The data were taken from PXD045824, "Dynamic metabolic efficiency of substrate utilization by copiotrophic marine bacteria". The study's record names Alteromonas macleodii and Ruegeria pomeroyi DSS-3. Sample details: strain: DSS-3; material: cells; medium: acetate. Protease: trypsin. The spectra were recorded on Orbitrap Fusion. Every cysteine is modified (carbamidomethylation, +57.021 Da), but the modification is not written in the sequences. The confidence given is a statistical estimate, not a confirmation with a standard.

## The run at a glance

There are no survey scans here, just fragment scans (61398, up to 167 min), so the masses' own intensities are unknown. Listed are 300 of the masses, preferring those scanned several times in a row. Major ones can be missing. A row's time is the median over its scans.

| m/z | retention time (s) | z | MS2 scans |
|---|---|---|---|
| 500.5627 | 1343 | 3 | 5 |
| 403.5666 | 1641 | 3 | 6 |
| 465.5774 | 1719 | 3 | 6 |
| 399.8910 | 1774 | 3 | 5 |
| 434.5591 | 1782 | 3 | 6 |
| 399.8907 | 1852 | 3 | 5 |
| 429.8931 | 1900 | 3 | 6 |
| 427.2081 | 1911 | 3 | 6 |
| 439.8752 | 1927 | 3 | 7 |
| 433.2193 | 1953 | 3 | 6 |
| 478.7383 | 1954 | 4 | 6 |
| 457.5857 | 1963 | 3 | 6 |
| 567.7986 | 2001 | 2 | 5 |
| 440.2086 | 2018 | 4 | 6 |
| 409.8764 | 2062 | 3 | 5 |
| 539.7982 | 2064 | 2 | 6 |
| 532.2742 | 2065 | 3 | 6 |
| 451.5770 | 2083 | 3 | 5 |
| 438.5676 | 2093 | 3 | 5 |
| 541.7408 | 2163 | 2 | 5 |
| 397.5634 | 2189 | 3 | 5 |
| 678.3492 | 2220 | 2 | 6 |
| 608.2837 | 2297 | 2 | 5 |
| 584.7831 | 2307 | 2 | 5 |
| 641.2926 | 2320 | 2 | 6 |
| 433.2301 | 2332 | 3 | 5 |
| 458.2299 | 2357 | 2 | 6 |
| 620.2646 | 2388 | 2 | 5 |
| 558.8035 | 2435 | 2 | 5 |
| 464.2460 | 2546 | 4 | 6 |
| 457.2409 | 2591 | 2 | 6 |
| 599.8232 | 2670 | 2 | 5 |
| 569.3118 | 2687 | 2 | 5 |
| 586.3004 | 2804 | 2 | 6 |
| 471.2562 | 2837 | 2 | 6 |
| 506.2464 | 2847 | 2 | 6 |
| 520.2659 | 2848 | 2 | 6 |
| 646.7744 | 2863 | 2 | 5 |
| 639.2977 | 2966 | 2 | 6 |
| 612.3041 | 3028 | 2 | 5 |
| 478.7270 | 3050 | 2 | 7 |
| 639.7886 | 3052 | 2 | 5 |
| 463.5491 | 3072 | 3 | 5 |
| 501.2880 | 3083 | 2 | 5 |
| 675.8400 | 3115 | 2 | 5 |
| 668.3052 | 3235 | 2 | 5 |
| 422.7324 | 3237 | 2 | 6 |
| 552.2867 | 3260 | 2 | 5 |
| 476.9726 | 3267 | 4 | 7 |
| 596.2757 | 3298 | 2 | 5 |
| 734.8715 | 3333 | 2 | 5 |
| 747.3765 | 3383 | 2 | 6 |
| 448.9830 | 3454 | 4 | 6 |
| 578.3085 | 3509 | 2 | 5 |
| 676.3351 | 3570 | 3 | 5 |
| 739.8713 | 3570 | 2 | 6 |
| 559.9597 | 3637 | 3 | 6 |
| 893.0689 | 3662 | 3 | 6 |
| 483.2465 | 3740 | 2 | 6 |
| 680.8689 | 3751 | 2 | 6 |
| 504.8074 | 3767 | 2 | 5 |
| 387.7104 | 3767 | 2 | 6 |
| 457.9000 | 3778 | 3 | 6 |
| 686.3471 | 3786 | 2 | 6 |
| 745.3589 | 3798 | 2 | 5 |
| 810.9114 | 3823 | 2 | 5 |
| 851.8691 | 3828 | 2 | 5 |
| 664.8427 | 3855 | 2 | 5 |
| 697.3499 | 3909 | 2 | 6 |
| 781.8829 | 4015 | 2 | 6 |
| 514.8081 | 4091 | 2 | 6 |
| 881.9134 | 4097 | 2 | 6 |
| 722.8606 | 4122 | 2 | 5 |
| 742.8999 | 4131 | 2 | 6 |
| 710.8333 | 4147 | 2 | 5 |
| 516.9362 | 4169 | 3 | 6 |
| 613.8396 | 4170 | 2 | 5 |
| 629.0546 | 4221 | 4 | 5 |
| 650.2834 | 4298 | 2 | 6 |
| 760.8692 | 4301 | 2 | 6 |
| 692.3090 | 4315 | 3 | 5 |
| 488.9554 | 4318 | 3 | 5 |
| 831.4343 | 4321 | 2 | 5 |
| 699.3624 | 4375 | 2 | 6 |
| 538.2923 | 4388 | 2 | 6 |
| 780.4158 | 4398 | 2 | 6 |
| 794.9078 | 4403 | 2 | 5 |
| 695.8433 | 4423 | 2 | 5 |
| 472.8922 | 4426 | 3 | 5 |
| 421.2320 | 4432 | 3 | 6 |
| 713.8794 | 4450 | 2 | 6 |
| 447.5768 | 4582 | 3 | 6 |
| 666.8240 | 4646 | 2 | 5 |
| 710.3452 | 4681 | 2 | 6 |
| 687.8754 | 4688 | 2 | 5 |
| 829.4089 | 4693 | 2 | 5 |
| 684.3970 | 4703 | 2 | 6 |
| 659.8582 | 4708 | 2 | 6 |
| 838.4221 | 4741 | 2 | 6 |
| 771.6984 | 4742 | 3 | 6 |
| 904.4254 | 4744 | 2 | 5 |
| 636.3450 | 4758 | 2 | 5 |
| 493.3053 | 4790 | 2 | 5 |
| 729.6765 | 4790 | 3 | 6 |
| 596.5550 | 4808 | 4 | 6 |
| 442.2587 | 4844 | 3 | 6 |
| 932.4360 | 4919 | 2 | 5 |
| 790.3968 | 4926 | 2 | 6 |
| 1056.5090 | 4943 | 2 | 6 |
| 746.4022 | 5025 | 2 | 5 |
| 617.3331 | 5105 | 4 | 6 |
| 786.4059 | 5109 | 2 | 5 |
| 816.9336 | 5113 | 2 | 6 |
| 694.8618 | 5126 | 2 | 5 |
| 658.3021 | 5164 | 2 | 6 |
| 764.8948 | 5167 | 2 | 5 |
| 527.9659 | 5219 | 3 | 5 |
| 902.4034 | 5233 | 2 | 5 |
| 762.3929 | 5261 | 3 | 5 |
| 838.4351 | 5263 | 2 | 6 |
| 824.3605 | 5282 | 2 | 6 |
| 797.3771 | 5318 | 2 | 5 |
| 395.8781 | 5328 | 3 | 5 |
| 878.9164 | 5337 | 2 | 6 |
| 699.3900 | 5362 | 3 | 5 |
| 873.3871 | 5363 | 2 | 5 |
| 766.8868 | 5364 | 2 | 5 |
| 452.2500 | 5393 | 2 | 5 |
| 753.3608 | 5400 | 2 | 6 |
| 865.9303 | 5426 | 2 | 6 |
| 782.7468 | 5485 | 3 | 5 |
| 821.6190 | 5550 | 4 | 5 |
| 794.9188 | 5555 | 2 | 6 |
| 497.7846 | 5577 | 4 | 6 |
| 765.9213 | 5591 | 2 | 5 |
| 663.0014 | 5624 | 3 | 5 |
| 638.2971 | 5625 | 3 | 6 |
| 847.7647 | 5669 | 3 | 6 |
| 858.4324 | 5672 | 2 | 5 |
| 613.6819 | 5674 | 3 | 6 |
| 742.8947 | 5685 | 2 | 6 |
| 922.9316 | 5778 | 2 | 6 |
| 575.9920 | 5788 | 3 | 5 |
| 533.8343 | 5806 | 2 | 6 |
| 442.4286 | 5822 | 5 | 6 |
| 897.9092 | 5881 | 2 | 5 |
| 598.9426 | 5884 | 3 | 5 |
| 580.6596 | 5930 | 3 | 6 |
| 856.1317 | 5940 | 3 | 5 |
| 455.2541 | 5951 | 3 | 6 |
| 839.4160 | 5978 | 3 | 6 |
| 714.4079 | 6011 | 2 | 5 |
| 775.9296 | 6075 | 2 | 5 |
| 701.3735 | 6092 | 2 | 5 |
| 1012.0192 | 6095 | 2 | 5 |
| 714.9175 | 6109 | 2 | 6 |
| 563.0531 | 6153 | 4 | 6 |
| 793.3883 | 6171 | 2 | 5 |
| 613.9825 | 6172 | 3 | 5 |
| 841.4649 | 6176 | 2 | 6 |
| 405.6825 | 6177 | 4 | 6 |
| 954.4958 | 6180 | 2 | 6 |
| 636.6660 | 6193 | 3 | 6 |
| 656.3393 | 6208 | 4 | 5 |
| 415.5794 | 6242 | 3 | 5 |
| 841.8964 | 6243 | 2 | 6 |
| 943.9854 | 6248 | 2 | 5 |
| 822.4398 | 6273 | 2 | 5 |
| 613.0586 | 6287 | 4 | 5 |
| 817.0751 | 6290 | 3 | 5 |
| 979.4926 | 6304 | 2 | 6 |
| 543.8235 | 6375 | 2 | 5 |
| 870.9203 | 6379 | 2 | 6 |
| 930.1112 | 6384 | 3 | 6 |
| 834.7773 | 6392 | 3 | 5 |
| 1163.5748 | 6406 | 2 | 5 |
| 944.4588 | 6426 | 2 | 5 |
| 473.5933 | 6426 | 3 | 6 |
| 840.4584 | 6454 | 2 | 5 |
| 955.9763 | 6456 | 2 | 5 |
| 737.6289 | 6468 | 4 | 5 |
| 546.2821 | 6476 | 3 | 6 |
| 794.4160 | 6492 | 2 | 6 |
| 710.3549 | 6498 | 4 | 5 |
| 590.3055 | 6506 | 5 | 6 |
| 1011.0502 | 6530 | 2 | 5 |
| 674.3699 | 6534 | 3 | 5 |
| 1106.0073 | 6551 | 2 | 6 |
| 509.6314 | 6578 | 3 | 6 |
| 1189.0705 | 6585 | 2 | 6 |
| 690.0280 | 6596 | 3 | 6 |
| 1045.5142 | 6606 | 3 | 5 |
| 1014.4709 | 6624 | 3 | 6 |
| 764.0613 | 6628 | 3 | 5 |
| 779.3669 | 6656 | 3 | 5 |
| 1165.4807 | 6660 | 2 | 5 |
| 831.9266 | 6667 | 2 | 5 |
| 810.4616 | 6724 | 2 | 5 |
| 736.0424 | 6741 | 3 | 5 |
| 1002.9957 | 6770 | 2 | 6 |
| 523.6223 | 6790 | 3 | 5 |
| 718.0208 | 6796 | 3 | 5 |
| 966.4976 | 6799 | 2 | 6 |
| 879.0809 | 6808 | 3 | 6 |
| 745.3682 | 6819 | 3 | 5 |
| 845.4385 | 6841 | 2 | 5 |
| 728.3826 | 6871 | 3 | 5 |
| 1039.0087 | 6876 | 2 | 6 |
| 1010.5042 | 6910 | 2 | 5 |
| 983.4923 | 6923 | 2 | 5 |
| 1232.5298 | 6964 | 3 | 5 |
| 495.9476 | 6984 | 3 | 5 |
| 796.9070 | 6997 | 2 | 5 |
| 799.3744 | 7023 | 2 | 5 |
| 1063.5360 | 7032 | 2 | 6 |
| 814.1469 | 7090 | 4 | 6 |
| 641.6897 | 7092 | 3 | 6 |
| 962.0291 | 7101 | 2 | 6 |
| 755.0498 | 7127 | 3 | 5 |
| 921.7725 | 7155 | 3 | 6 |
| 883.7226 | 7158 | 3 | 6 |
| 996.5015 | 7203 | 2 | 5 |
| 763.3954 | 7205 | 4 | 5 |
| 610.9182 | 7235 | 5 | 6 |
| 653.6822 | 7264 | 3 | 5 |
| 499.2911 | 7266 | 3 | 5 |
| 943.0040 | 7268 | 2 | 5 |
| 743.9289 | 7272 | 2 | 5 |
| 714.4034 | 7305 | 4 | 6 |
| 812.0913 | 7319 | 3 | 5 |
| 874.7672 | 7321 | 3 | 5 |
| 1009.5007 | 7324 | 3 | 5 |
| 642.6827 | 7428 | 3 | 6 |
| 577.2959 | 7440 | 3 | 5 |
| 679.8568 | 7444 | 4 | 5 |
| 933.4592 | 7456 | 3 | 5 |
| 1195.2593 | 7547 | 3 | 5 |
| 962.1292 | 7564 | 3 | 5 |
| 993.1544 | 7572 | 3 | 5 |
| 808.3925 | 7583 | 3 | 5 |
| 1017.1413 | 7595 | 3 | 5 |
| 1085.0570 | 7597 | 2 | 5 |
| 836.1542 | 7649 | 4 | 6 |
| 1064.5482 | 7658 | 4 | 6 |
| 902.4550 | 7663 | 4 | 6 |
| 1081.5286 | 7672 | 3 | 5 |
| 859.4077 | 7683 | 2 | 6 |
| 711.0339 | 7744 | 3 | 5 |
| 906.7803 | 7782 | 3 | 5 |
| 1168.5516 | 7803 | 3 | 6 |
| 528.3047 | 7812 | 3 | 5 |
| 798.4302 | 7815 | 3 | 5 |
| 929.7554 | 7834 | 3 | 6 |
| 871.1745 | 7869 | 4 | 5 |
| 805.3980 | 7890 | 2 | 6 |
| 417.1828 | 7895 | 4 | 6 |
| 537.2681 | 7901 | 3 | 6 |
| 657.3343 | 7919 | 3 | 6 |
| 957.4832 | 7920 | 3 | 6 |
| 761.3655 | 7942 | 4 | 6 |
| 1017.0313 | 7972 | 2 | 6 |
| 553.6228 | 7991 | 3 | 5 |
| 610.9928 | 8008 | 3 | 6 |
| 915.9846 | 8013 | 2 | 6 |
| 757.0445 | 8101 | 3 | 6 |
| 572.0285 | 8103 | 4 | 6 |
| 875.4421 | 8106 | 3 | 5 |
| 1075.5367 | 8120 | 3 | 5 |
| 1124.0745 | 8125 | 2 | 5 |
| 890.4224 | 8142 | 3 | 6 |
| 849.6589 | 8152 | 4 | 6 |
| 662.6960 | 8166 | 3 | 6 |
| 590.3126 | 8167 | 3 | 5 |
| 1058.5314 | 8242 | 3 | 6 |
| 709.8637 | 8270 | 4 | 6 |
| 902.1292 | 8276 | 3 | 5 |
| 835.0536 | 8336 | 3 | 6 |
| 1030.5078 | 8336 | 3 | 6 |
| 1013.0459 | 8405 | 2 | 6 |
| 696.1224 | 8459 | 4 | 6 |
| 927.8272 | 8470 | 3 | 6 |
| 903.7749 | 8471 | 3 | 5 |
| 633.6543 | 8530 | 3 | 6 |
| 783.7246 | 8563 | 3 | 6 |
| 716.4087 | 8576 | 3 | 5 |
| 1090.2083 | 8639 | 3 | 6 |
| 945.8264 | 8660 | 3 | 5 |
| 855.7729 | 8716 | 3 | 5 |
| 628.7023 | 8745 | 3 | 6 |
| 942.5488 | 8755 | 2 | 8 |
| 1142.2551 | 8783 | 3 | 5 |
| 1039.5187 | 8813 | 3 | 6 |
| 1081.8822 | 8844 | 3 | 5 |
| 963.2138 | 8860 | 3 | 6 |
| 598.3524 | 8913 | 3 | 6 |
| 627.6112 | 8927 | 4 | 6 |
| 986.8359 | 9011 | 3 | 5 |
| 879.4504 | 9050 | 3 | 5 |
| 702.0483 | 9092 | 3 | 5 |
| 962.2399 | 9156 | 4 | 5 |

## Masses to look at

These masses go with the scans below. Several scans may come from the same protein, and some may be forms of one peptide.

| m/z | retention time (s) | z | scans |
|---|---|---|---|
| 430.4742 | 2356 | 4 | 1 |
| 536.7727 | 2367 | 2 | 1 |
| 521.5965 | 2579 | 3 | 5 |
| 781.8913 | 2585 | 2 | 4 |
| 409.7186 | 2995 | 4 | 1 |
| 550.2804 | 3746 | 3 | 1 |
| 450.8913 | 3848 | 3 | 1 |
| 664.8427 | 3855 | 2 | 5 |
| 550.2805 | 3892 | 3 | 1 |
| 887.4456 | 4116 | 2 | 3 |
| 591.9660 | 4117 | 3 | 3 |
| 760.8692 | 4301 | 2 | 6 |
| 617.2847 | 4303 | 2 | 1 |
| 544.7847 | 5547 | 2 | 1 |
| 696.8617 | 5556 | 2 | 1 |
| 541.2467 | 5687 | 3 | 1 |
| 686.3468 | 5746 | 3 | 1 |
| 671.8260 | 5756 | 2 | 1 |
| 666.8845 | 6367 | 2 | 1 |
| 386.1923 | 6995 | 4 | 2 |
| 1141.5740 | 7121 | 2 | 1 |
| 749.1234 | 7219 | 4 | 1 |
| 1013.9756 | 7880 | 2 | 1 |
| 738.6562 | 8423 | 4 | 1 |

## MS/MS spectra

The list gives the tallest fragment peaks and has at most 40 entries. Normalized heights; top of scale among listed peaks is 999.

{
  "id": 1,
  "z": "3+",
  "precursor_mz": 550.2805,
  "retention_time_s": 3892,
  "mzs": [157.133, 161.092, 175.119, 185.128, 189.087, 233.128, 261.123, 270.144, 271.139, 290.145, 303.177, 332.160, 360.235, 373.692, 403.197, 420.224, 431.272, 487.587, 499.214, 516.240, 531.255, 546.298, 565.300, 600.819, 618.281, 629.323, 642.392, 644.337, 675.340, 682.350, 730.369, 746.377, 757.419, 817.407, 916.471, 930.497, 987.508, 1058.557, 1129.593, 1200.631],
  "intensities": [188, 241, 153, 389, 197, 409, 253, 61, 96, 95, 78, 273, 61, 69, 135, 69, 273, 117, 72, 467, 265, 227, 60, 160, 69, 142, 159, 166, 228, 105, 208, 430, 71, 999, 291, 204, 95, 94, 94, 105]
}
Fragment annotation: y3 +GRK at 360.24 | y4 +A at 431.27 | y5 +D at 546.30 | y6 +E at 675.34 | y7 +A at 746.38 | y7^2 at 373.69 | y8 +A at 817.41 | y9 +L at 930.50 | y10 +Q at 1058.56 | y11 +A at 1129.59 | y11^2 at 565.30 | y12 +A at 1200.63 | y12^2 at 600.82 | y13^2 +Y at 682.35 | y14^3 +P at 487.59 | b2 +ST at 189.09 | a2 at 161.09 | int PY-CO at 233.13 | int PY at 261.12 | int AAQ at 271.14 | int PYA at 332.16 | int PYAA at 403.20 | int PYAAQ at 531.26 | int PYAAQL at 644.34
Hits:
1. STPYAAQLAAEDAGRK	firm
Probable second peptide in the scan: LAVSTLPEDR/2 at m/z 550.80, with y1 at 175.12 | b2 at 185.13 | y2 at 290.15 | y4 at 516.24 | y5 at 629.32 | y6 at 730.37 | y8 at 916.47 | y9 at 987.51

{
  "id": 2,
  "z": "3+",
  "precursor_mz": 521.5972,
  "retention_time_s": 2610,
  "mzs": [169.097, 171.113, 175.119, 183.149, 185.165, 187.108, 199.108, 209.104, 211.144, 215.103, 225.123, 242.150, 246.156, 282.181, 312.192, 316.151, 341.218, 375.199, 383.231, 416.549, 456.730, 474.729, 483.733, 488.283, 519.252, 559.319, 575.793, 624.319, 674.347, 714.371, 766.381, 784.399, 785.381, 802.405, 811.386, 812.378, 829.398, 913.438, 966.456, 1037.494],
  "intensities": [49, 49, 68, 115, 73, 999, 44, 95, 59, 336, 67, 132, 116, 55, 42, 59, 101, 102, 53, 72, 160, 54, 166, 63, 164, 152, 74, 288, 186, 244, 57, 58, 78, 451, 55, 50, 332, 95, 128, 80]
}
Fragment annotation: y3 +PPK at 341.22 | y3^2 at 171.11 | y6 +GCR at 714.37 | y7 +N(deam) at 829.40 | y8 +H at 966.46 | y8^2 at 483.73 | y9 +A at 1037.49 | y9^2 at 519.25 | y10^2 +I at 575.79 | y11^2 +P at 624.32 | y11^3 at 416.55 | b2 +DV at 215.10 | b3 +T at 316.15 | y7-NH3 at 812.38 | a2 at 187.11 | int PI-CO at 183.15 | int TP at 199.11 | int AH at 209.10 | int PI at 211.14 | int PIA at 282.18 | int TPI at 312.19 | int TPIA at 383.23
Hits:
1. DVTPIAHN(deam)GCRPPK	firm

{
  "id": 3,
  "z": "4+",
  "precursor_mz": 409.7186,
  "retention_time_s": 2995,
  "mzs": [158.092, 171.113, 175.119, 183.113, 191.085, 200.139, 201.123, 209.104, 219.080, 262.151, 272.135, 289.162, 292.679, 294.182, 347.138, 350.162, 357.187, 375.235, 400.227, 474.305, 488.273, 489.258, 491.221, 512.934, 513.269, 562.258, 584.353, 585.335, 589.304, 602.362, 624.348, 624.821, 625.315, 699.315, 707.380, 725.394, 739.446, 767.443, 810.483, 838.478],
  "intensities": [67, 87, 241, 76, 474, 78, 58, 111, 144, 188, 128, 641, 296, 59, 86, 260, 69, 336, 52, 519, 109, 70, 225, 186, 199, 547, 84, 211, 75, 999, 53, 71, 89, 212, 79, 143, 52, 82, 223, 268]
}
Fragment annotation: y1 +R at 175.12 | y2 +N at 289.16 | y4 +SD at 491.22 | y5 +A at 562.26 | y6 +H at 699.32 | y6^2 at 350.16 | y13^3 at 489.26 | y14^3 +A at 512.93 | b2 +VA at 171.11 | y1-NH3 at 158.09 | y2-NH3 at 272.14 | int AER at 357.19 | y14^3 iso1 at 513.27
Hits:
1. VAERPGLTLHASDNR	firm

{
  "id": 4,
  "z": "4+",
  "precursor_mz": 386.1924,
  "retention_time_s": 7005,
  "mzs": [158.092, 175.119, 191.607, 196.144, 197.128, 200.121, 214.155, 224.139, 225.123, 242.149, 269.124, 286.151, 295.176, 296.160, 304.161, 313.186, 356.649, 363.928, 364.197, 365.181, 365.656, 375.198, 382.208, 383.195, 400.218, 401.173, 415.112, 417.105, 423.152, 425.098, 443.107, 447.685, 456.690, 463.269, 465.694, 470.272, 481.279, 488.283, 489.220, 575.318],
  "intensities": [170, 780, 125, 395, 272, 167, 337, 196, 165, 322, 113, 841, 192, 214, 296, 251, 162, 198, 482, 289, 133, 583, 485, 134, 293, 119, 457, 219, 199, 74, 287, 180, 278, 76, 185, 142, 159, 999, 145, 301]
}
Fragment annotation: none made
Hits: unknown

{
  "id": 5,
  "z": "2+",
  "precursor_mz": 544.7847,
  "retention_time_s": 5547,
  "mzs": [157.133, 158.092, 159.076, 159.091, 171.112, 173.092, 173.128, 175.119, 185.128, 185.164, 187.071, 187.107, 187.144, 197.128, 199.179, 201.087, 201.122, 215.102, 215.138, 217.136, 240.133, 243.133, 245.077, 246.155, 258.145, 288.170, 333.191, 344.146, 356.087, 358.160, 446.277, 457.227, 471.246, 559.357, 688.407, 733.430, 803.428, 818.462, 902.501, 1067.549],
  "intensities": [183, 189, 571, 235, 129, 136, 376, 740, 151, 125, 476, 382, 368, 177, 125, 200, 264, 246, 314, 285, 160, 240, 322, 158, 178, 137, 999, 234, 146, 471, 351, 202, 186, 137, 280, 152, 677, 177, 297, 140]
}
Fragment annotation: y2 +WK at 333.19 | y3 +I at 446.28 | y4 +I at 559.36 | y5 +E at 688.41 | y6 +D at 803.43 | y7 +V at 902.50 | b2 +AD at 187.07 | a2 at 159.08 | a3 at 258.15 | int VDE at 344.15 | int DEI at 358.16 | int VDEI at 457.23 | int DEII at 471.25 | immonium W at 159.09
Hits:
1. ADVDEIIWK	firm

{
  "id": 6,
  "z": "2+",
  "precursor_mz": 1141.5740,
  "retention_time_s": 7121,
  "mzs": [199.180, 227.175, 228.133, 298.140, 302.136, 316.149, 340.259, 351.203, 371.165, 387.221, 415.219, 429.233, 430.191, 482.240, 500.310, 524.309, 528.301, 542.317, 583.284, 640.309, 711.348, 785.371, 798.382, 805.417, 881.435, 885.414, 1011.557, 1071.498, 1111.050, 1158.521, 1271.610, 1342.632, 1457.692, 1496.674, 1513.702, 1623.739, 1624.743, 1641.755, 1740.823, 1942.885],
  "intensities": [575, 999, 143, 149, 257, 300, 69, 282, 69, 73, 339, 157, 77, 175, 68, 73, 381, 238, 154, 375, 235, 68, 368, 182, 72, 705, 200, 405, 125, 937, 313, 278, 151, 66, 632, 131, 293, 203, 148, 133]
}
Fragment annotation: y3 +GFK at 351.20 | y4 +M at 482.24 | y5 +T at 583.28 | y6 +G at 640.31 | y7 +A at 711.35 | y8 +S at 798.38 | y9 +S at 885.41 | y10 +W at 1071.50 | y11 +S at 1158.52 | y12 +I at 1271.61 | y13 +A at 1342.63 | y15 +GN at 1513.70 | y16 +Q at 1641.76 | y17 +V at 1740.82 | y19 +SD at 1942.89 | b2 +IL at 227.18 | b3 +I at 340.26 | b5 +SD at 542.32 | b10 at 1011.56 | y15-NH3 at 1496.67 | y16-H2O at 1623.74 | y16-NH3 at 1624.74 | b5-H2O at 524.31 | a2 at 199.18 | int VQ at 228.13 | int ISD-H2O at 298.14 | int SDV at 302.14 | int ISD at 316.15 | int QGNA at 371.17 | int ISDV at 415.22 | int LISD at 429.23 | int SDVQ at 430.19
Hits:
1. ILISDVQGNAISWSSAGTMGFK	firm

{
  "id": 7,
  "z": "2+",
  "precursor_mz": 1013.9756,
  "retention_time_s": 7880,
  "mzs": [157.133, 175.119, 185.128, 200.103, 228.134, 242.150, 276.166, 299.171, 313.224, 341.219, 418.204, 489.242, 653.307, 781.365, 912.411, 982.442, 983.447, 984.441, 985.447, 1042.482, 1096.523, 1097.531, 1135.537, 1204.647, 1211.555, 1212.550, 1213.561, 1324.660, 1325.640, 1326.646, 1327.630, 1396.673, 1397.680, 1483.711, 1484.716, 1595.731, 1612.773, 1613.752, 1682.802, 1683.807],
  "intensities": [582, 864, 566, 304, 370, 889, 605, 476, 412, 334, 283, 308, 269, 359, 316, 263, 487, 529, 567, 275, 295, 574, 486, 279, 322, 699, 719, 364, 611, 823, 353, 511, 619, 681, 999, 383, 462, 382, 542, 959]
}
Fragment annotation: none made
Hits: none found

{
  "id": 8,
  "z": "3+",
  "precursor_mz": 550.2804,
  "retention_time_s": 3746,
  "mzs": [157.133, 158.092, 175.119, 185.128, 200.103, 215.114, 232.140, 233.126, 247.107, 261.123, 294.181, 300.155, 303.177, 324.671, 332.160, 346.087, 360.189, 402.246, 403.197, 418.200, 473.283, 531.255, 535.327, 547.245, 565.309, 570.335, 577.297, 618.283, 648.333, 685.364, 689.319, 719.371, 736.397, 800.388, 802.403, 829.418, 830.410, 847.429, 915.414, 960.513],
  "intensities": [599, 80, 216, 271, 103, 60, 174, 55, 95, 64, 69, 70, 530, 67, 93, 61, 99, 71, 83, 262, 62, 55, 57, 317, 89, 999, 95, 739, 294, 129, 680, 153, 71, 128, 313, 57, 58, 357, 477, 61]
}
Fragment annotation: y1 +R at 175.12 | y2 +G at 232.14 | y3 +A at 303.18 | y4 +D at 418.20 | y5 +E at 547.25 | y6 +A at 618.28 | y7 +A at 689.32 | y8 +L at 802.40 | b5 at 577.30 | b6 +A at 648.33 | b6^2 at 324.67 | b7 +A at 719.37 | b7^2 at 360.19 | b8 +Q at 847.43 | b9 +L at 960.51 | y1-NH3 at 158.09 | y2-NH3 at 215.11 | b3-NH3 at 300.16 | b8-H2O at 829.42 | b8-NH3 at 830.41 | int AQ at 200.10 | int PY-CO at 233.13 | int PY at 261.12 | int PYA at 332.16 | int PYAA at 403.20 | int PYAAQ at 531.26
Hits:
1. KSTPYAAQLAAEDAGR	firm
Probable second peptide in the scan: ALDDDPAGIGR/2 at m/z 550.27, with b2 at 185.13 | y4 at 402.25 | y5 at 473.28 | y6 at 570.34 | y7 at 685.36 | y8 at 800.39 | y9 at 915.41

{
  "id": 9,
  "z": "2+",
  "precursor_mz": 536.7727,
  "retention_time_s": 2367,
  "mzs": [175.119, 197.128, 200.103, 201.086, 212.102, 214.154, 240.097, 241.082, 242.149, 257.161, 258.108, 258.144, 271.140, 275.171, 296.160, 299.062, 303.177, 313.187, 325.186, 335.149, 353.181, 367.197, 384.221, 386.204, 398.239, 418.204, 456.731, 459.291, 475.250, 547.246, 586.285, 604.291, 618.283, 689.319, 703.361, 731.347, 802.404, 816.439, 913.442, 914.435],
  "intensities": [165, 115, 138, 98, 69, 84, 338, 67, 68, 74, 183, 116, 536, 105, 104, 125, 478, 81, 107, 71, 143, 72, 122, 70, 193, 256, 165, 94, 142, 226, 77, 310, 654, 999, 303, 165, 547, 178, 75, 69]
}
Compared with scan 8, this peptide measures about 576.29 Da lighter. Recurring here: scan 8's y1, y3, y4, y5, y6, y7 and y8. Shifted by that mass: scan 8's b8 to 271.14 (b3 here), b9 to 384.22 (b4 here).
Fragment annotation: y1 +R at 175.12 | y3 +AG at 303.18 | y4 +D at 418.20 | y5 +E at 547.25 | y6 +A at 618.28 | y7 +A at 689.32 | y8 +L at 802.40 | b3 +AAQ at 271.14 | b4 +L at 384.22 | y9-NH3 at 913.44 | y9-H2O^2 at 456.73 | b4-NH3 at 367.20 | int AQ at 200.10 | int AE at 201.09 | int QL-CO at 214.15 | int QL at 242.15 | int AQL at 313.19
Hits:
1. AAQLAAEDAGR	firm

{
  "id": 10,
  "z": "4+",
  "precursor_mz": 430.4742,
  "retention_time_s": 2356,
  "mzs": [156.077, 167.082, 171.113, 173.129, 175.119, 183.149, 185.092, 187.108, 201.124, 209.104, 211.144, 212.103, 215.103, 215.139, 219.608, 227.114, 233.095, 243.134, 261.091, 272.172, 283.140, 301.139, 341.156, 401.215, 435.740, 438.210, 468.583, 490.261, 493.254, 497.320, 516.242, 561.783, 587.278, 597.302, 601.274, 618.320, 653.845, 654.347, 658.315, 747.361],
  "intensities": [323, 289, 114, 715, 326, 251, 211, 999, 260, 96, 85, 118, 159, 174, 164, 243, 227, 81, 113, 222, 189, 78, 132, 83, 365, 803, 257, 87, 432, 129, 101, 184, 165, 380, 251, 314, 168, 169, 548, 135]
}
Compared with scan 2, this peptide measures about 156.10 Da heavier. Shared peaks include that scan's b2. Shifted by that mass, divided by the ion's charge: that scan's y3 to 497.32 (y4 here), y8^2 to 561.78 (y9^2 here), y9^2 to 597.30 (y10^2 here), y10^2 to 653.85 (y11^2 here), y11^3 to 468.58 (y12^3 here).
Fragment annotation: y1 +R at 175.12 | y4 +PPK at 497.32 | y7^2 +GCR at 435.74 | y8^2 +N(deam) at 493.25 | y9^2 +H at 561.78 | y10^2 +A at 597.30 | y11^2 +I at 653.85 | y12^3 +P at 468.58 | b2 +DV at 215.10 | a2 at 187.11 | y11^2 iso1 at 654.35
Hits:
1. DVTPIAHN(deam)GCRPPKR	firm

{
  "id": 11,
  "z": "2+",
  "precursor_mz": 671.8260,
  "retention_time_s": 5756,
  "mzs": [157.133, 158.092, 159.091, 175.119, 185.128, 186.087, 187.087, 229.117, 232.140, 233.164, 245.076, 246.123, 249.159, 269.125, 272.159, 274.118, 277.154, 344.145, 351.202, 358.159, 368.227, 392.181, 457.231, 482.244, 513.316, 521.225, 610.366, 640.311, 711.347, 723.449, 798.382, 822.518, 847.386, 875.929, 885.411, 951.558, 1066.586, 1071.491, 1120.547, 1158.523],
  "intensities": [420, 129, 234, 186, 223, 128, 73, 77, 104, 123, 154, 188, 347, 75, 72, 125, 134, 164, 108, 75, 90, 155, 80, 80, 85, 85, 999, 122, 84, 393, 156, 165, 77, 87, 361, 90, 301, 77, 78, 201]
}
Against scan 6, the neutral mass is about 939.50 Da lighter. Recurring here: that scan's y3, y4, y6, y7, y8, y9, y10 and y11.
Fragment annotation: y3 +GFK at 351.20 | y4 +M at 482.24 | y6 +GT at 640.31 | y7 +A at 711.35 | y8 +S at 798.38 | y9 +S at 885.41 | y10 +W at 1071.49 | y11 +S at 1158.52 | b2 +AI at 185.13 | b3 +S at 272.16 | y2-NH3 at 277.15 | a2 at 157.13 | immonium W at 159.09
Hits:
1. AISWSSAGTMGFK	firm

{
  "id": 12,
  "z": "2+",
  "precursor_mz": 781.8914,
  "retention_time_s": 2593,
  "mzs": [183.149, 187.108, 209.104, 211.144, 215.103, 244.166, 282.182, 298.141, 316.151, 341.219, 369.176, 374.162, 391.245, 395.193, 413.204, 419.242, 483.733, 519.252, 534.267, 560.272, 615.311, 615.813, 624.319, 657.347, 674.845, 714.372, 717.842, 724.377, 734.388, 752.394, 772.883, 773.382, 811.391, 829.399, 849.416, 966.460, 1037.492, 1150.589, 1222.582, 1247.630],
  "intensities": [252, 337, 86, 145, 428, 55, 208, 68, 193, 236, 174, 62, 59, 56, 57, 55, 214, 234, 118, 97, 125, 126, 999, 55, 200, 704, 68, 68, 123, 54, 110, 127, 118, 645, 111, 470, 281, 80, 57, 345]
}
Same neutral mass as scan 2, in a different charge state and at about the same time. Shared peaks include scan 2's y3, y6, y7, y8, y8^2, y9, y9^2 and y11^2.
Fragment annotation: y2 +PK at 244.17 | y3 +P at 341.22 | y5 +CR at 657.35 | y6 +G at 714.37 | y7 +N(deam) at 829.40 | y8 +H at 966.46 | y8^2 at 483.73 | y9 +A at 1037.49 | y9^2 at 519.25 | y10 +I at 1150.59 | y11 +P at 1247.63 | y11^2 at 624.32 | y12^2 +T at 674.85 | y13^2 +V at 724.38 | b2 +DV at 215.10 | b3 +T at 316.15 | b4 +P at 413.20 | b7 +IAH at 734.39 | b8 +N(deam) at 849.42 | y11-NH3^2 at 615.81 | b3-H2O at 298.14 | b4-H2O at 395.19 | a2 at 187.11 | p-H2O^2 at 772.88 | p-NH3^2 at 773.38 | int PI-CO at 183.15 | int AH at 209.10 | int PI at 211.14 | int PIA at 282.18 | int GCR at 374.16 | int PIAH at 419.24 | int PIAHN(deam) at 534.27
Hits:
1. DVTPIAHN(deam)GCRPPK	firm

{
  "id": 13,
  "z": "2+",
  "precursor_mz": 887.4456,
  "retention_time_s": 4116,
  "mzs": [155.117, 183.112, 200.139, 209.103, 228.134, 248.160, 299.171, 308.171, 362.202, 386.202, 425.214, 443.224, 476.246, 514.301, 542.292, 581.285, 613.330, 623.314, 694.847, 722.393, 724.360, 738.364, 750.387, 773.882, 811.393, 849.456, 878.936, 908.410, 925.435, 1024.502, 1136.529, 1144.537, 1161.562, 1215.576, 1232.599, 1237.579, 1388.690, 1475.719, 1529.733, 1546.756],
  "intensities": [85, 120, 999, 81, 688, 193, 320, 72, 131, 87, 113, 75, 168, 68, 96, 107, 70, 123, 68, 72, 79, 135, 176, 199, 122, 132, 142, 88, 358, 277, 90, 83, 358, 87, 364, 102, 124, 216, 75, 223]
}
Fragment annotation: y2 +TK at 248.16 | y3 +N at 362.20 | y4 +N at 476.25 | y5 +F at 623.31 | y6 +T at 724.36 | y7 +S at 811.39 | y8 +N at 925.44 | y9 +V at 1024.50 | y10 +H at 1161.56 | y10^2 at 581.29 | y11 +A at 1232.60 | y13 +GV at 1388.69 | y13^2 at 694.85 | y14 +S at 1475.72 | y14^2 at 738.36 | y15 +A at 1546.76 | y15^2 at 773.88 | b2 +NI at 228.13 | b3 +A at 299.17 | b4 +S at 386.20 | b5 +G at 443.22 | b6 +V at 542.29 | b7 +A at 613.33 | b8 +H at 750.39 | b9 +V at 849.46 | y8-NH3 at 908.41 | y10-NH3 at 1144.54 | y11-NH3 at 1215.58 | y15-NH3 at 1529.73 | b5-H2O at 425.21 | a2 at 200.14 | a6 at 514.30 | a8 at 722.39 | p-NH3^2 at 878.94 | int AH at 209.10 | int VAH at 308.17
Hits:
1. NIASGVAHVNSTFNNTK	firm

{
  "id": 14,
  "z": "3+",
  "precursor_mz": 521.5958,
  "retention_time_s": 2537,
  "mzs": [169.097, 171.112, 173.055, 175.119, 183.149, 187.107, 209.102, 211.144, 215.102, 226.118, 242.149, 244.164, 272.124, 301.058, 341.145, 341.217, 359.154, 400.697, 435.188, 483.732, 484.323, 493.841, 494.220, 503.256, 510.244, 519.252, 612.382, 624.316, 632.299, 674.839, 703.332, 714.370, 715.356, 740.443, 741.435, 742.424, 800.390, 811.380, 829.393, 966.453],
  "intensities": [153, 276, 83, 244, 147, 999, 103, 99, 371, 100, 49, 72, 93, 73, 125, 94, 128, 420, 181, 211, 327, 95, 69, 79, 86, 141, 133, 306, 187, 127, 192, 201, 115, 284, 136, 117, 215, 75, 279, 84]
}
Same neutral mass as scan 12, at another charge. Recurring here: that scan's y3, y6, y7, y8, y8^2, y9^2, y11^2 and y12^2.
Fragment annotation: y2 +PK at 244.16 | y3 +P at 341.22 | y3^2 at 171.11 | y6 +GCR at 714.37 | y7 +N(deam) at 829.39 | y8 +H at 966.45 | y8^2 at 483.73 | y9^2 +A at 519.25 | y11^2 +PI at 624.32 | y12^2 +T at 674.84 | b2 +DV at 215.10 | a2 at 187.11 | int N(deam)G at 173.06 | int PI-CO at 183.15 | int AH at 209.10 | int PI at 211.14
Hits:
1. DVTPIAHN(deam)GCRPPK	firm

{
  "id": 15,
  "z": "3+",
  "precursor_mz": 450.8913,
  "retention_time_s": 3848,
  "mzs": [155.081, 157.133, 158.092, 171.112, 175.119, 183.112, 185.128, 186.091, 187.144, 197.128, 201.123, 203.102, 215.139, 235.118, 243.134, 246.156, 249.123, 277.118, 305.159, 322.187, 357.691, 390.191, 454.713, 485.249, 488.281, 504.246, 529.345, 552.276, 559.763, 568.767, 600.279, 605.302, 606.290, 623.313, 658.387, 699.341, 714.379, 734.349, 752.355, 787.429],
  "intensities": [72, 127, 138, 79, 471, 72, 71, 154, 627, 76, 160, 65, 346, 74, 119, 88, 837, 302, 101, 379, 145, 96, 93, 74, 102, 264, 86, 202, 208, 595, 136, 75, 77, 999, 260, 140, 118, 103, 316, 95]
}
Fragment annotation: none made
Hits: no peptide assigned

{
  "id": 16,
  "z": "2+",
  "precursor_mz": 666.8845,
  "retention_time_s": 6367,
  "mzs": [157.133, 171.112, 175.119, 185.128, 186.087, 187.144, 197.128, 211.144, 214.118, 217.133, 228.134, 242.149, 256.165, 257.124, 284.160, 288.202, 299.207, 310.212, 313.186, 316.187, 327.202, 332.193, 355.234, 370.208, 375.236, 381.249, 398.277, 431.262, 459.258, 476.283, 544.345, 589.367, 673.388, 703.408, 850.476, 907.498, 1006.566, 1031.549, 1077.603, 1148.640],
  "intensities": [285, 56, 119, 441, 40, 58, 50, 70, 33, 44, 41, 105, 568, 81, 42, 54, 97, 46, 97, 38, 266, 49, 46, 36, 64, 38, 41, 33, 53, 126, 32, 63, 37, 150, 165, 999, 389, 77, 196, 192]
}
Fragment annotation: y1 +R at 175.12 | y2 +I at 288.20 | y3 +S at 375.24 | y4 +T at 476.28 | y5 +I at 589.37 | y6 +N at 703.41 | y7 +F at 850.48 | y8 +G at 907.50 | y9 +V at 1006.57 | y10 +A at 1077.60 | y11 +A at 1148.64 | b2 +AL at 185.13 | b3 +A at 256.17 | b4 +A at 327.20 | y4-NH3 at 459.26 | a2 at 157.13 | a4 at 299.21 | int AV at 171.11 | int NI at 228.13 | int AAV at 242.15 | int LAAV at 355.23
Hits:
1. ALAAVGFNITSIR	firm

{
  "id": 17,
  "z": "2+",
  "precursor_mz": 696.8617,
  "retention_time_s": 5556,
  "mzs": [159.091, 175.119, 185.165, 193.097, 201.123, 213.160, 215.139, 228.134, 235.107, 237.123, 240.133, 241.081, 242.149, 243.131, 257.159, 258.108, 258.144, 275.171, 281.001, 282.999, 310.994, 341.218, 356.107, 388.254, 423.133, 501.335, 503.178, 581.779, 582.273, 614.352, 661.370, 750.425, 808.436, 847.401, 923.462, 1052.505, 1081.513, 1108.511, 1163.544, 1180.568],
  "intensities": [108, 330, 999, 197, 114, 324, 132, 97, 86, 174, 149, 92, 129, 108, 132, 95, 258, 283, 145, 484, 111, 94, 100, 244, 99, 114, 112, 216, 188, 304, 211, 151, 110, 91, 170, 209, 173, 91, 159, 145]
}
Fragment annotation: y2 +QK at 275.17 | y3 +L at 388.25 | y4 +I at 501.34 | y5 +C at 661.37 | y6 +F at 808.44 | y7 +D at 923.46 | y8 +E at 1052.51 | y9 +Q at 1180.57 | b2 +LV at 213.16 | b3 +Q at 341.22 | y2-H2O at 257.16 | y2-NH3 at 258.14 | y9-NH3 at 1163.54 | y9-H2O^2 at 581.78 | y9-NH3^2 at 582.27 | a2 at 185.17 | int VQ at 228.13 | int LQ at 242.15 | int QE at 258.11 | int DFC at 423.13
Hits:
1. LVQEDFCILQK	firm

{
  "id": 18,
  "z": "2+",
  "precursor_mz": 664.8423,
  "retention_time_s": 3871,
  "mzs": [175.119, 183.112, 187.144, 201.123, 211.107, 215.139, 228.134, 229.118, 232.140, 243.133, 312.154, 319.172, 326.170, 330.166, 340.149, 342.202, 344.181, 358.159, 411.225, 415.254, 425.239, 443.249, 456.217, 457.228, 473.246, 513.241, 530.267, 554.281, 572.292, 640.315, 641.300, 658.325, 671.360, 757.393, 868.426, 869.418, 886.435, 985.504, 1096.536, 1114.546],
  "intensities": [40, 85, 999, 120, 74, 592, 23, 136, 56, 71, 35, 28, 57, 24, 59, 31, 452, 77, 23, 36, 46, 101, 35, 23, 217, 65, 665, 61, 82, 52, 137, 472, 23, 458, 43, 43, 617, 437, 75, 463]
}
Fragment annotation: y1 +R at 175.12 | y2 +G at 232.14 | y3 +S at 319.17 | y5 +PG at 473.25 | y6 +G at 530.27 | y7 +Q at 658.33 | y8 +V at 757.39 | y9 +E at 886.44 | y10 +V at 985.50 | y11 +E at 1114.55 | b2 +TL at 215.14 | b3 +E at 344.18 | b4 +V at 443.25 | b5 +E at 572.29 | b6 +V at 671.36 | y5-NH3 at 456.22 | y6-NH3 at 513.24 | y7-H2O at 640.32 | y7-NH3 at 641.30 | y9-H2O at 868.43 | y11-H2O at 1096.54 | b3-H2O at 326.17 | b4-H2O at 425.24 | b5-H2O at 554.28 | a2 at 187.14 | a4 at 415.25 | int EV-CO at 201.12 | int EV-H2O at 211.11 | int VQ at 228.13 | int EV at 229.12 | int LE at 243.13 | int EVE-H2O at 340.15 | int LEV at 342.20 | int EVE at 358.16 | int EVEV at 457.23
Hits:
1. TLEVEVQGPGSGR	firm

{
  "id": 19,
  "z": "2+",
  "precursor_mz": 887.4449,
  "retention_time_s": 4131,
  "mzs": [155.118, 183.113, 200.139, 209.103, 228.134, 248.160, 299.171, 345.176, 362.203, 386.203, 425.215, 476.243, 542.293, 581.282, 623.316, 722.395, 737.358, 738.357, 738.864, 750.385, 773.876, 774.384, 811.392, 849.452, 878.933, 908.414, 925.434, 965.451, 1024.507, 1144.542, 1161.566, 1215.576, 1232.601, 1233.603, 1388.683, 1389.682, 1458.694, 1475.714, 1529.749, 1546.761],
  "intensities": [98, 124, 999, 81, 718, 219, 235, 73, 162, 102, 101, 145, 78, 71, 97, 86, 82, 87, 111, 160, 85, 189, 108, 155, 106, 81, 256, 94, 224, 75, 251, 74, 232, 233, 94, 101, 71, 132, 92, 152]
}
The same precursor as scan 13 and at about the same time. The peaks in common include that scan's y10, y10^2, y11, y13, y14, y14^2, y15 and y15^2.
Fragment annotation: y2 +TK at 248.16 | y3 +N at 362.20 | y4 +N at 476.24 | y5 +F at 623.32 | y7 +ST at 811.39 | y8 +N at 925.43 | y9 +V at 1024.51 | y10 +H at 1161.57 | y10^2 at 581.28 | y11 +A at 1232.60 | y13 +GV at 1388.68 | y14 +S at 1475.71 | y14^2 at 738.36 | y15 +A at 1546.76 | y15^2 at 773.88 | b2 +NI at 228.13 | b3 +A at 299.17 | b4 +S at 386.20 | b6 +GV at 542.29 | b8 +AH at 750.39 | b9 +V at 849.45 | y3-NH3 at 345.18 | y8-NH3 at 908.41 | y10-NH3 at 1144.54 | y11-NH3 at 1215.58 | y14-NH3 at 1458.69 | y15-NH3 at 1529.75 | b5-H2O at 425.22 | a2 at 200.14 | a8 at 722.40 | p-NH3^2 at 878.93 | int AH at 209.10 | y14^2 iso1 at 738.86 | y11 iso1 at 1233.60 | y13 iso1 at 1389.68
Hits:
1. NIASGVAHVNSTFNNTK	firm

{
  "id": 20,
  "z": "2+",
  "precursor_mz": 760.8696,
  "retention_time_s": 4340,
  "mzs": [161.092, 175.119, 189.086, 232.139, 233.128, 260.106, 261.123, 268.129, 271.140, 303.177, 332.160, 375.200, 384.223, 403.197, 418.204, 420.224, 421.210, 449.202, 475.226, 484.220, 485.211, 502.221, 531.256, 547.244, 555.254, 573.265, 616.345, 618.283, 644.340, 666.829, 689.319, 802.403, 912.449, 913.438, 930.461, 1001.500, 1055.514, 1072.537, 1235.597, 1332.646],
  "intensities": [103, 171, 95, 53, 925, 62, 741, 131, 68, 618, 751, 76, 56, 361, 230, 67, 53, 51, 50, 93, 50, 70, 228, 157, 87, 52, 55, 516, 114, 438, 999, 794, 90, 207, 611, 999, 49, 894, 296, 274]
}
Against scan 8, the neutral mass is about 128.09 Da lighter. The peaks in common include scan 8's y1, y2, y3, y4, y5, y6, y7 and y8. Moved by the same mass: that scan's b5 to 449.20 (b4 here).
Fragment annotation: y1 +R at 175.12 | y2 +G at 232.14 | y3 +A at 303.18 | y4 +D at 418.20 | y5 +E at 547.24 | y6 +A at 618.28 | y7 +A at 689.32 | y8 +L at 802.40 | y9 +Q at 930.46 | y10 +A at 1001.50 | y11 +A at 1072.54 | y12 +Y at 1235.60 | y13 +P at 1332.65 | y13^2 at 666.83 | b2 +ST at 189.09 | b4 +PY at 449.20 | y9-H2O at 912.45 | y9-NH3 at 913.44 | y11-NH3 at 1055.51 | b3-H2O at 268.13 | b6-H2O at 573.27 | a2 at 161.09 | a4 at 421.21 | int PY-CO at 233.13 | int PY at 261.12 | int AAQ at 271.14 | int PYA at 332.16 | int AAQL at 384.22 | int PYAA at 403.20 | int PYAAQ at 531.26 | int PYAAQL at 644.34
Hits:
1. STPYAAQLAAEDAGR	firm

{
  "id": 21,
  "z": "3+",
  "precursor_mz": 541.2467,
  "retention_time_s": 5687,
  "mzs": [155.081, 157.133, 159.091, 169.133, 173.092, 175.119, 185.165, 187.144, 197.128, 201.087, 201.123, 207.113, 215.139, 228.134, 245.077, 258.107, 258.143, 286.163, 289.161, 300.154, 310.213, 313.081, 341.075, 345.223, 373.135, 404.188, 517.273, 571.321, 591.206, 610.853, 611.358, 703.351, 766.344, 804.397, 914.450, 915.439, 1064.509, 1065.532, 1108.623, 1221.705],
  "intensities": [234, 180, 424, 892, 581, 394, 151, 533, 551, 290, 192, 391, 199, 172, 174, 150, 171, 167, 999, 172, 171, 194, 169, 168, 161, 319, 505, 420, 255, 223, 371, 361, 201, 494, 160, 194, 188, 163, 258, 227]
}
Fragment annotation: y1 +R at 175.12 | y2 +N at 289.16 | y3 +D at 404.19 | y4 +L at 517.27 | y5 +W at 703.35 | y6 +T at 804.40 | b5 at 591.21 | y7-H2O at 914.45 | y7-NH3 at 915.44 | int DEQ at 373.14 | immonium W at 159.09
Hits:
1. MSDEQVQTWLDNR	firm

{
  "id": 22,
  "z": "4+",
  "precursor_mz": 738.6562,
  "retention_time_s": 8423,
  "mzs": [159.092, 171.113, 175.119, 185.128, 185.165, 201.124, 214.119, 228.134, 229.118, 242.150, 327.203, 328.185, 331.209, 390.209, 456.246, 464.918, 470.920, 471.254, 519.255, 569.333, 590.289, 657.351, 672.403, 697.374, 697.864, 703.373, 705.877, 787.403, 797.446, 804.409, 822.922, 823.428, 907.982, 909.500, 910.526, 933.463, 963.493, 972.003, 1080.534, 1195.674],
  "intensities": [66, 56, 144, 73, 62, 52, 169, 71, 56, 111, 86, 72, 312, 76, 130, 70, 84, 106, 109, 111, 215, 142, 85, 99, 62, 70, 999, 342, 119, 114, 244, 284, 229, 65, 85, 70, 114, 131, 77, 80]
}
Fragment annotation: y1 +R at 175.12 | y3 +GV at 331.21 | y13^2 at 657.35 | y14^2 +P at 705.88 | y14^3 at 470.92 | y15^2 +Y at 787.40 | y16^2 +A at 822.92 | y18^2 +GL at 907.98 | y19^2 +Q at 972.00 | b3 +AAA at 214.12 | b4 +L at 327.20 | b5 +E at 456.25 | b6 +L at 569.33 | b8 +LD at 797.45 | b9 +L at 910.53 | y19-NH3^2 at 963.49 | int GL at 171.11 | int AL at 185.13 | int VT at 201.12 | int VQ at 228.13 | int LD at 229.12 | int GLA at 242.15 | int DLV at 328.19 | y14^3 iso1 at 471.25 | y16^2 iso1 at 823.43
Hits:
1. AAALELLDLVQGLAYPGTGAQVTRPDGVR	firm

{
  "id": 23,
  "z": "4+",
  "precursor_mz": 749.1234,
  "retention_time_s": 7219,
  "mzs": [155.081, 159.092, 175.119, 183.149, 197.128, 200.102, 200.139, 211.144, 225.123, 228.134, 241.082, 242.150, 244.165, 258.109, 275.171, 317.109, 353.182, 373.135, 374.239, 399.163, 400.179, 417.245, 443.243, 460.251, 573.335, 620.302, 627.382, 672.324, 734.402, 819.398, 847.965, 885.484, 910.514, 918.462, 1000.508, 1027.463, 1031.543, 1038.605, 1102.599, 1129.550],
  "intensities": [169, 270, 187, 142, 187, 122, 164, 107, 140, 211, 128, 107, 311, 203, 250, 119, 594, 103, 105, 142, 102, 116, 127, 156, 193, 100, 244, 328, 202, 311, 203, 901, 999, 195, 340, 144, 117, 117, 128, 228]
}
Fragment annotation: y1 +R at 175.12 | y3 +IE at 417.25 | y5 +PL at 627.38 | y7 +PW at 910.51 | y8 +K at 1038.61 | y12^2 at 734.40 | y14^2 +NL at 847.97 | b3 +AGA at 200.10 | y18-NH3^2 at 1129.55 | int SDN at 317.11 | immonium W at 159.09
Hits:
1. AGAPLGHDFCCINLSDNLKPWPLIER	good
Probable second peptide in the scan: AGAQGWAAEQGIALVFPDTSPR/3 at m/z 748.05, with y4 at 460.25 | y7 at 819.40 | y8 at 918.46 | b11 at 1027.46

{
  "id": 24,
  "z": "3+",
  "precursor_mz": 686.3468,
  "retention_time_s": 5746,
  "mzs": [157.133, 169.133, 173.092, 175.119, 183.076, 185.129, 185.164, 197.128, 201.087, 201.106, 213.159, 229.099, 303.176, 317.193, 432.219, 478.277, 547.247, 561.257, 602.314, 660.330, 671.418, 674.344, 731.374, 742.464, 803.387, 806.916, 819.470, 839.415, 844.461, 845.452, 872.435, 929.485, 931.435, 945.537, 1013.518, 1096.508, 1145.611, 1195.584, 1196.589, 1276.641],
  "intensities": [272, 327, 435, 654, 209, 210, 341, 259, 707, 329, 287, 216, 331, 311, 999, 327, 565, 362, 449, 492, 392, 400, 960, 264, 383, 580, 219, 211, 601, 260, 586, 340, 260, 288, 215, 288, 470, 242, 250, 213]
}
Fragment annotation: y1 +R at 175.12 | y3 +GA at 303.18 | y4 +E at 432.22 | y5 +D at 547.25 | y6 +L at 660.33 | y7 +A at 731.37 | y8 +L at 844.46 | y15^2 at 806.92 | y16^2 +M at 872.44 | b2 +EA at 201.09 | b2-H2O at 183.08 | b10-H2O at 1096.51 | b11-H2O at 1195.58 | a2 at 173.09 | int AL-CO at 157.13 | int AL at 185.13 | int VL-CO at 185.16 | int VL at 213.16 | b11-H2O iso1 at 1196.59
Hits:
1. EALMTDRPEAVLALDEGAR	firm
Probable second peptide in the scan: AGLHVLVEKPVALNAAQTQEIEDAAR/4 at m/z 686.62, with y3 at 317.19 | b5 at 478.28 | y6 at 674.34 | y7 at 803.39 | b8 at 819.47

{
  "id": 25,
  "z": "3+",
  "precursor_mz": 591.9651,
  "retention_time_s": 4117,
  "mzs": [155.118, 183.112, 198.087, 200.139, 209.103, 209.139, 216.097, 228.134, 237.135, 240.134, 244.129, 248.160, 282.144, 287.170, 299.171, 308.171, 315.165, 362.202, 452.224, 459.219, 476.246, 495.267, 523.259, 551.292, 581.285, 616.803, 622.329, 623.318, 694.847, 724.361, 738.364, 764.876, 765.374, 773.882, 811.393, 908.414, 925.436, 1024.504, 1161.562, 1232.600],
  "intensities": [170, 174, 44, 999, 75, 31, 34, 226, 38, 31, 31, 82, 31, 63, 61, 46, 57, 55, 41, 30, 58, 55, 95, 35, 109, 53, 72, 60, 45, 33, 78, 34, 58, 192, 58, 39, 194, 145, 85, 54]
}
Same neutral mass as scan 19, at another charge and at about the same time. The peaks in common include that scan's y7, y8, y9, y10, y10^2, y11, y14^2 and y15^2.
Fragment annotation: y2 +TK at 248.16 | y3 +N at 362.20 | y4 +N at 476.25 | y5 +F at 623.32 | y6 +T at 724.36 | y7 +S at 811.39 | y8 +N at 925.44 | y9 +V at 1024.50 | y10 +H at 1161.56 | y10^2 at 581.29 | y11 +A at 1232.60 | y11^2 at 616.80 | y13^2 +GV at 694.85 | y14^2 +S at 738.36 | y15^2 +A at 773.88 | b2 +NI at 228.13 | b3 +A at 299.17 | y4-NH3 at 459.22 | y8-NH3 at 908.41 | y15-H2O^2 at 764.88 | y15-NH3^2 at 765.37 | b3-NH3 at 282.14 | a2 at 200.14 | int NT-H2O at 198.09 | int AH at 209.10 | int HV-CO at 209.14 | int NT at 216.10 | int HV at 237.14 | int SGV at 244.13 | int VAH at 308.17 | int ASGV at 315.17
Hits:
1. NIASGVAHVNSTFNNTK	firm

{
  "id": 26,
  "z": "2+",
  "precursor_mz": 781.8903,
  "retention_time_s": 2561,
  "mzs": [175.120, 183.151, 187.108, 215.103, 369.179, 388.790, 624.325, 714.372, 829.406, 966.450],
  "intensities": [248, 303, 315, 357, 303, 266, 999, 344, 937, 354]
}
The same neutral mass as scan 14, at another charge and at about the same time. Recurring here: that scan's b2, y6, y7, y8 and y11^2.
Fragment annotation: y6 at 714.37 | y7 +N(deam) at 829.41 | y8 +H at 966.45 | y11^2 +PIA at 624.33 | b2 +DV at 215.10 | a2 at 187.11
Hits:
1. DVTPIAHN(deam)GCRPPK	good

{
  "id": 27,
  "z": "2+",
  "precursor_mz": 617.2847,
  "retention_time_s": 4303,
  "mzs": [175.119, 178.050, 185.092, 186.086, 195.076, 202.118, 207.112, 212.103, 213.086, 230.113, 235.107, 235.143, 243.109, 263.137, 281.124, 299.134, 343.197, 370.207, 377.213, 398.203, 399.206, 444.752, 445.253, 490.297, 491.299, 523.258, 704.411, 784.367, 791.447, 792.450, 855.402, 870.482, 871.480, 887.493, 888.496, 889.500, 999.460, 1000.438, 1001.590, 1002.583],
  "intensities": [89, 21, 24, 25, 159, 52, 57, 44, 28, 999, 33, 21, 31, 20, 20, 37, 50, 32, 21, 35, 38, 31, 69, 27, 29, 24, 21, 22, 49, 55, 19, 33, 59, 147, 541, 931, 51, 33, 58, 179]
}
Fragment annotation: y1 +R at 175.12 | y4 +SNF at 523.26 | y6 +NF at 784.37 | y7 +A at 855.40 | y9 +GS at 999.46 | b2 +YA at 235.11 | a2 at 207.11
Hits:
1. YAGSANFSNFR	good

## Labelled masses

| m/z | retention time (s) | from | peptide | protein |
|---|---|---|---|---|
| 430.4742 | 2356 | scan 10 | DVTPIAHN(deam)GCRPPKR | rpsK |
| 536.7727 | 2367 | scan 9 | AAQLAAEDAGR | rpsK |
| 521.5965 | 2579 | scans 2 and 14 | DVTPIAHN(deam)GCRPPK | rpsK |
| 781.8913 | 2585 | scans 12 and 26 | DVTPIAHN(deam)GCRPPK | rpsK |
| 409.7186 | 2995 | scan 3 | VAERPGLTLHASDNR | cobJ |
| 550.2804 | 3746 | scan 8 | KSTPYAAQLAAEDAGR | rpsK |
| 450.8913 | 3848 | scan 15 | not assigned | - |
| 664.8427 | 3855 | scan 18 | TLEVEVQGPGSGR | rpsK |
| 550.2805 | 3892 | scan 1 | STPYAAQLAAEDAGRK | rpsK |
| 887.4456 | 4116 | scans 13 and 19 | NIASGVAHVNSTFNNTK | rpsK |
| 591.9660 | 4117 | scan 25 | NIASGVAHVNSTFNNTK | rpsK |
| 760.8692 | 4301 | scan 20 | STPYAAQLAAEDAGR | rpsK |
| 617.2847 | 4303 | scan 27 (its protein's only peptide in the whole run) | YAGSANFSNFR | Lipoprotein (Q5LTY6) (rests on one peptide) |
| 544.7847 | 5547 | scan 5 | ADVDEIIWK | Oligopeptide/dipeptide ABC transporter, permease protein (Q5LSV8) |
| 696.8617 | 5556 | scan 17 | LVQEDFCILQK | DUF3445 domain-containing protein (Q5LR34) |
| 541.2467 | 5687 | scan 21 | MSDEQVQTWLDNR | Oligopeptide/dipeptide ABC transporter, permease protein (Q5LSV8) |
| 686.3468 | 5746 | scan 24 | EALMTDRPEAVLALDEGAR | DUF3445 domain-containing protein (Q5LR34) |
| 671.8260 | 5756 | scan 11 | AISWSSAGTMGFK | rpsK |
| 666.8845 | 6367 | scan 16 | ALAAVGFNITSIR | rpsK |
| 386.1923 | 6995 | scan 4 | not assigned | - |
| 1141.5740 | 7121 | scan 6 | ILISDVQGNAISWSSAGTMGFK | rpsK |
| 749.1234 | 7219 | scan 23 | AGAPLGHDFCCINLSDNLKPWPLIER | cobJ |
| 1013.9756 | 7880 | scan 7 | not assigned | - |
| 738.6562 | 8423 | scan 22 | AAALELLDLVQGLAYPGTGAQVTRPDGVR | DUF3445 domain-containing protein (Q5LR34) |

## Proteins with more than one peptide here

- Scans 1, 2, 6, 8, 9, 10, 11, 12, 13, 14, 16, 18, 19, 20, 25 and 26: 11 peptides of Small ribosomal subunit protein uS11 (rpsK, Q5LW33). These scans cover residues 16-54, 58-74, 82-94 and 100-127 of its 130 residues.
- Scans 3 and 23: 2 peptides of Precorrin-3B C17-methyltransferase (cobJ, Q5LPI1). These scans cover residues 42-56 and 124-149 of its 250 residues.
- Scans 5 and 21: 2 peptides of Oligopeptide/dipeptide ABC transporter, permease protein (SPO1658, Q5LSV8). These scans cover residues 45-57 and 119-127 of its 348 residues.
- Scans 17, 22 and 24: 3 peptides of DUF3445 domain-containing protein (SPO2298, Q5LR34). These scans cover residues 45-92 and 107-117 of its 245 residues.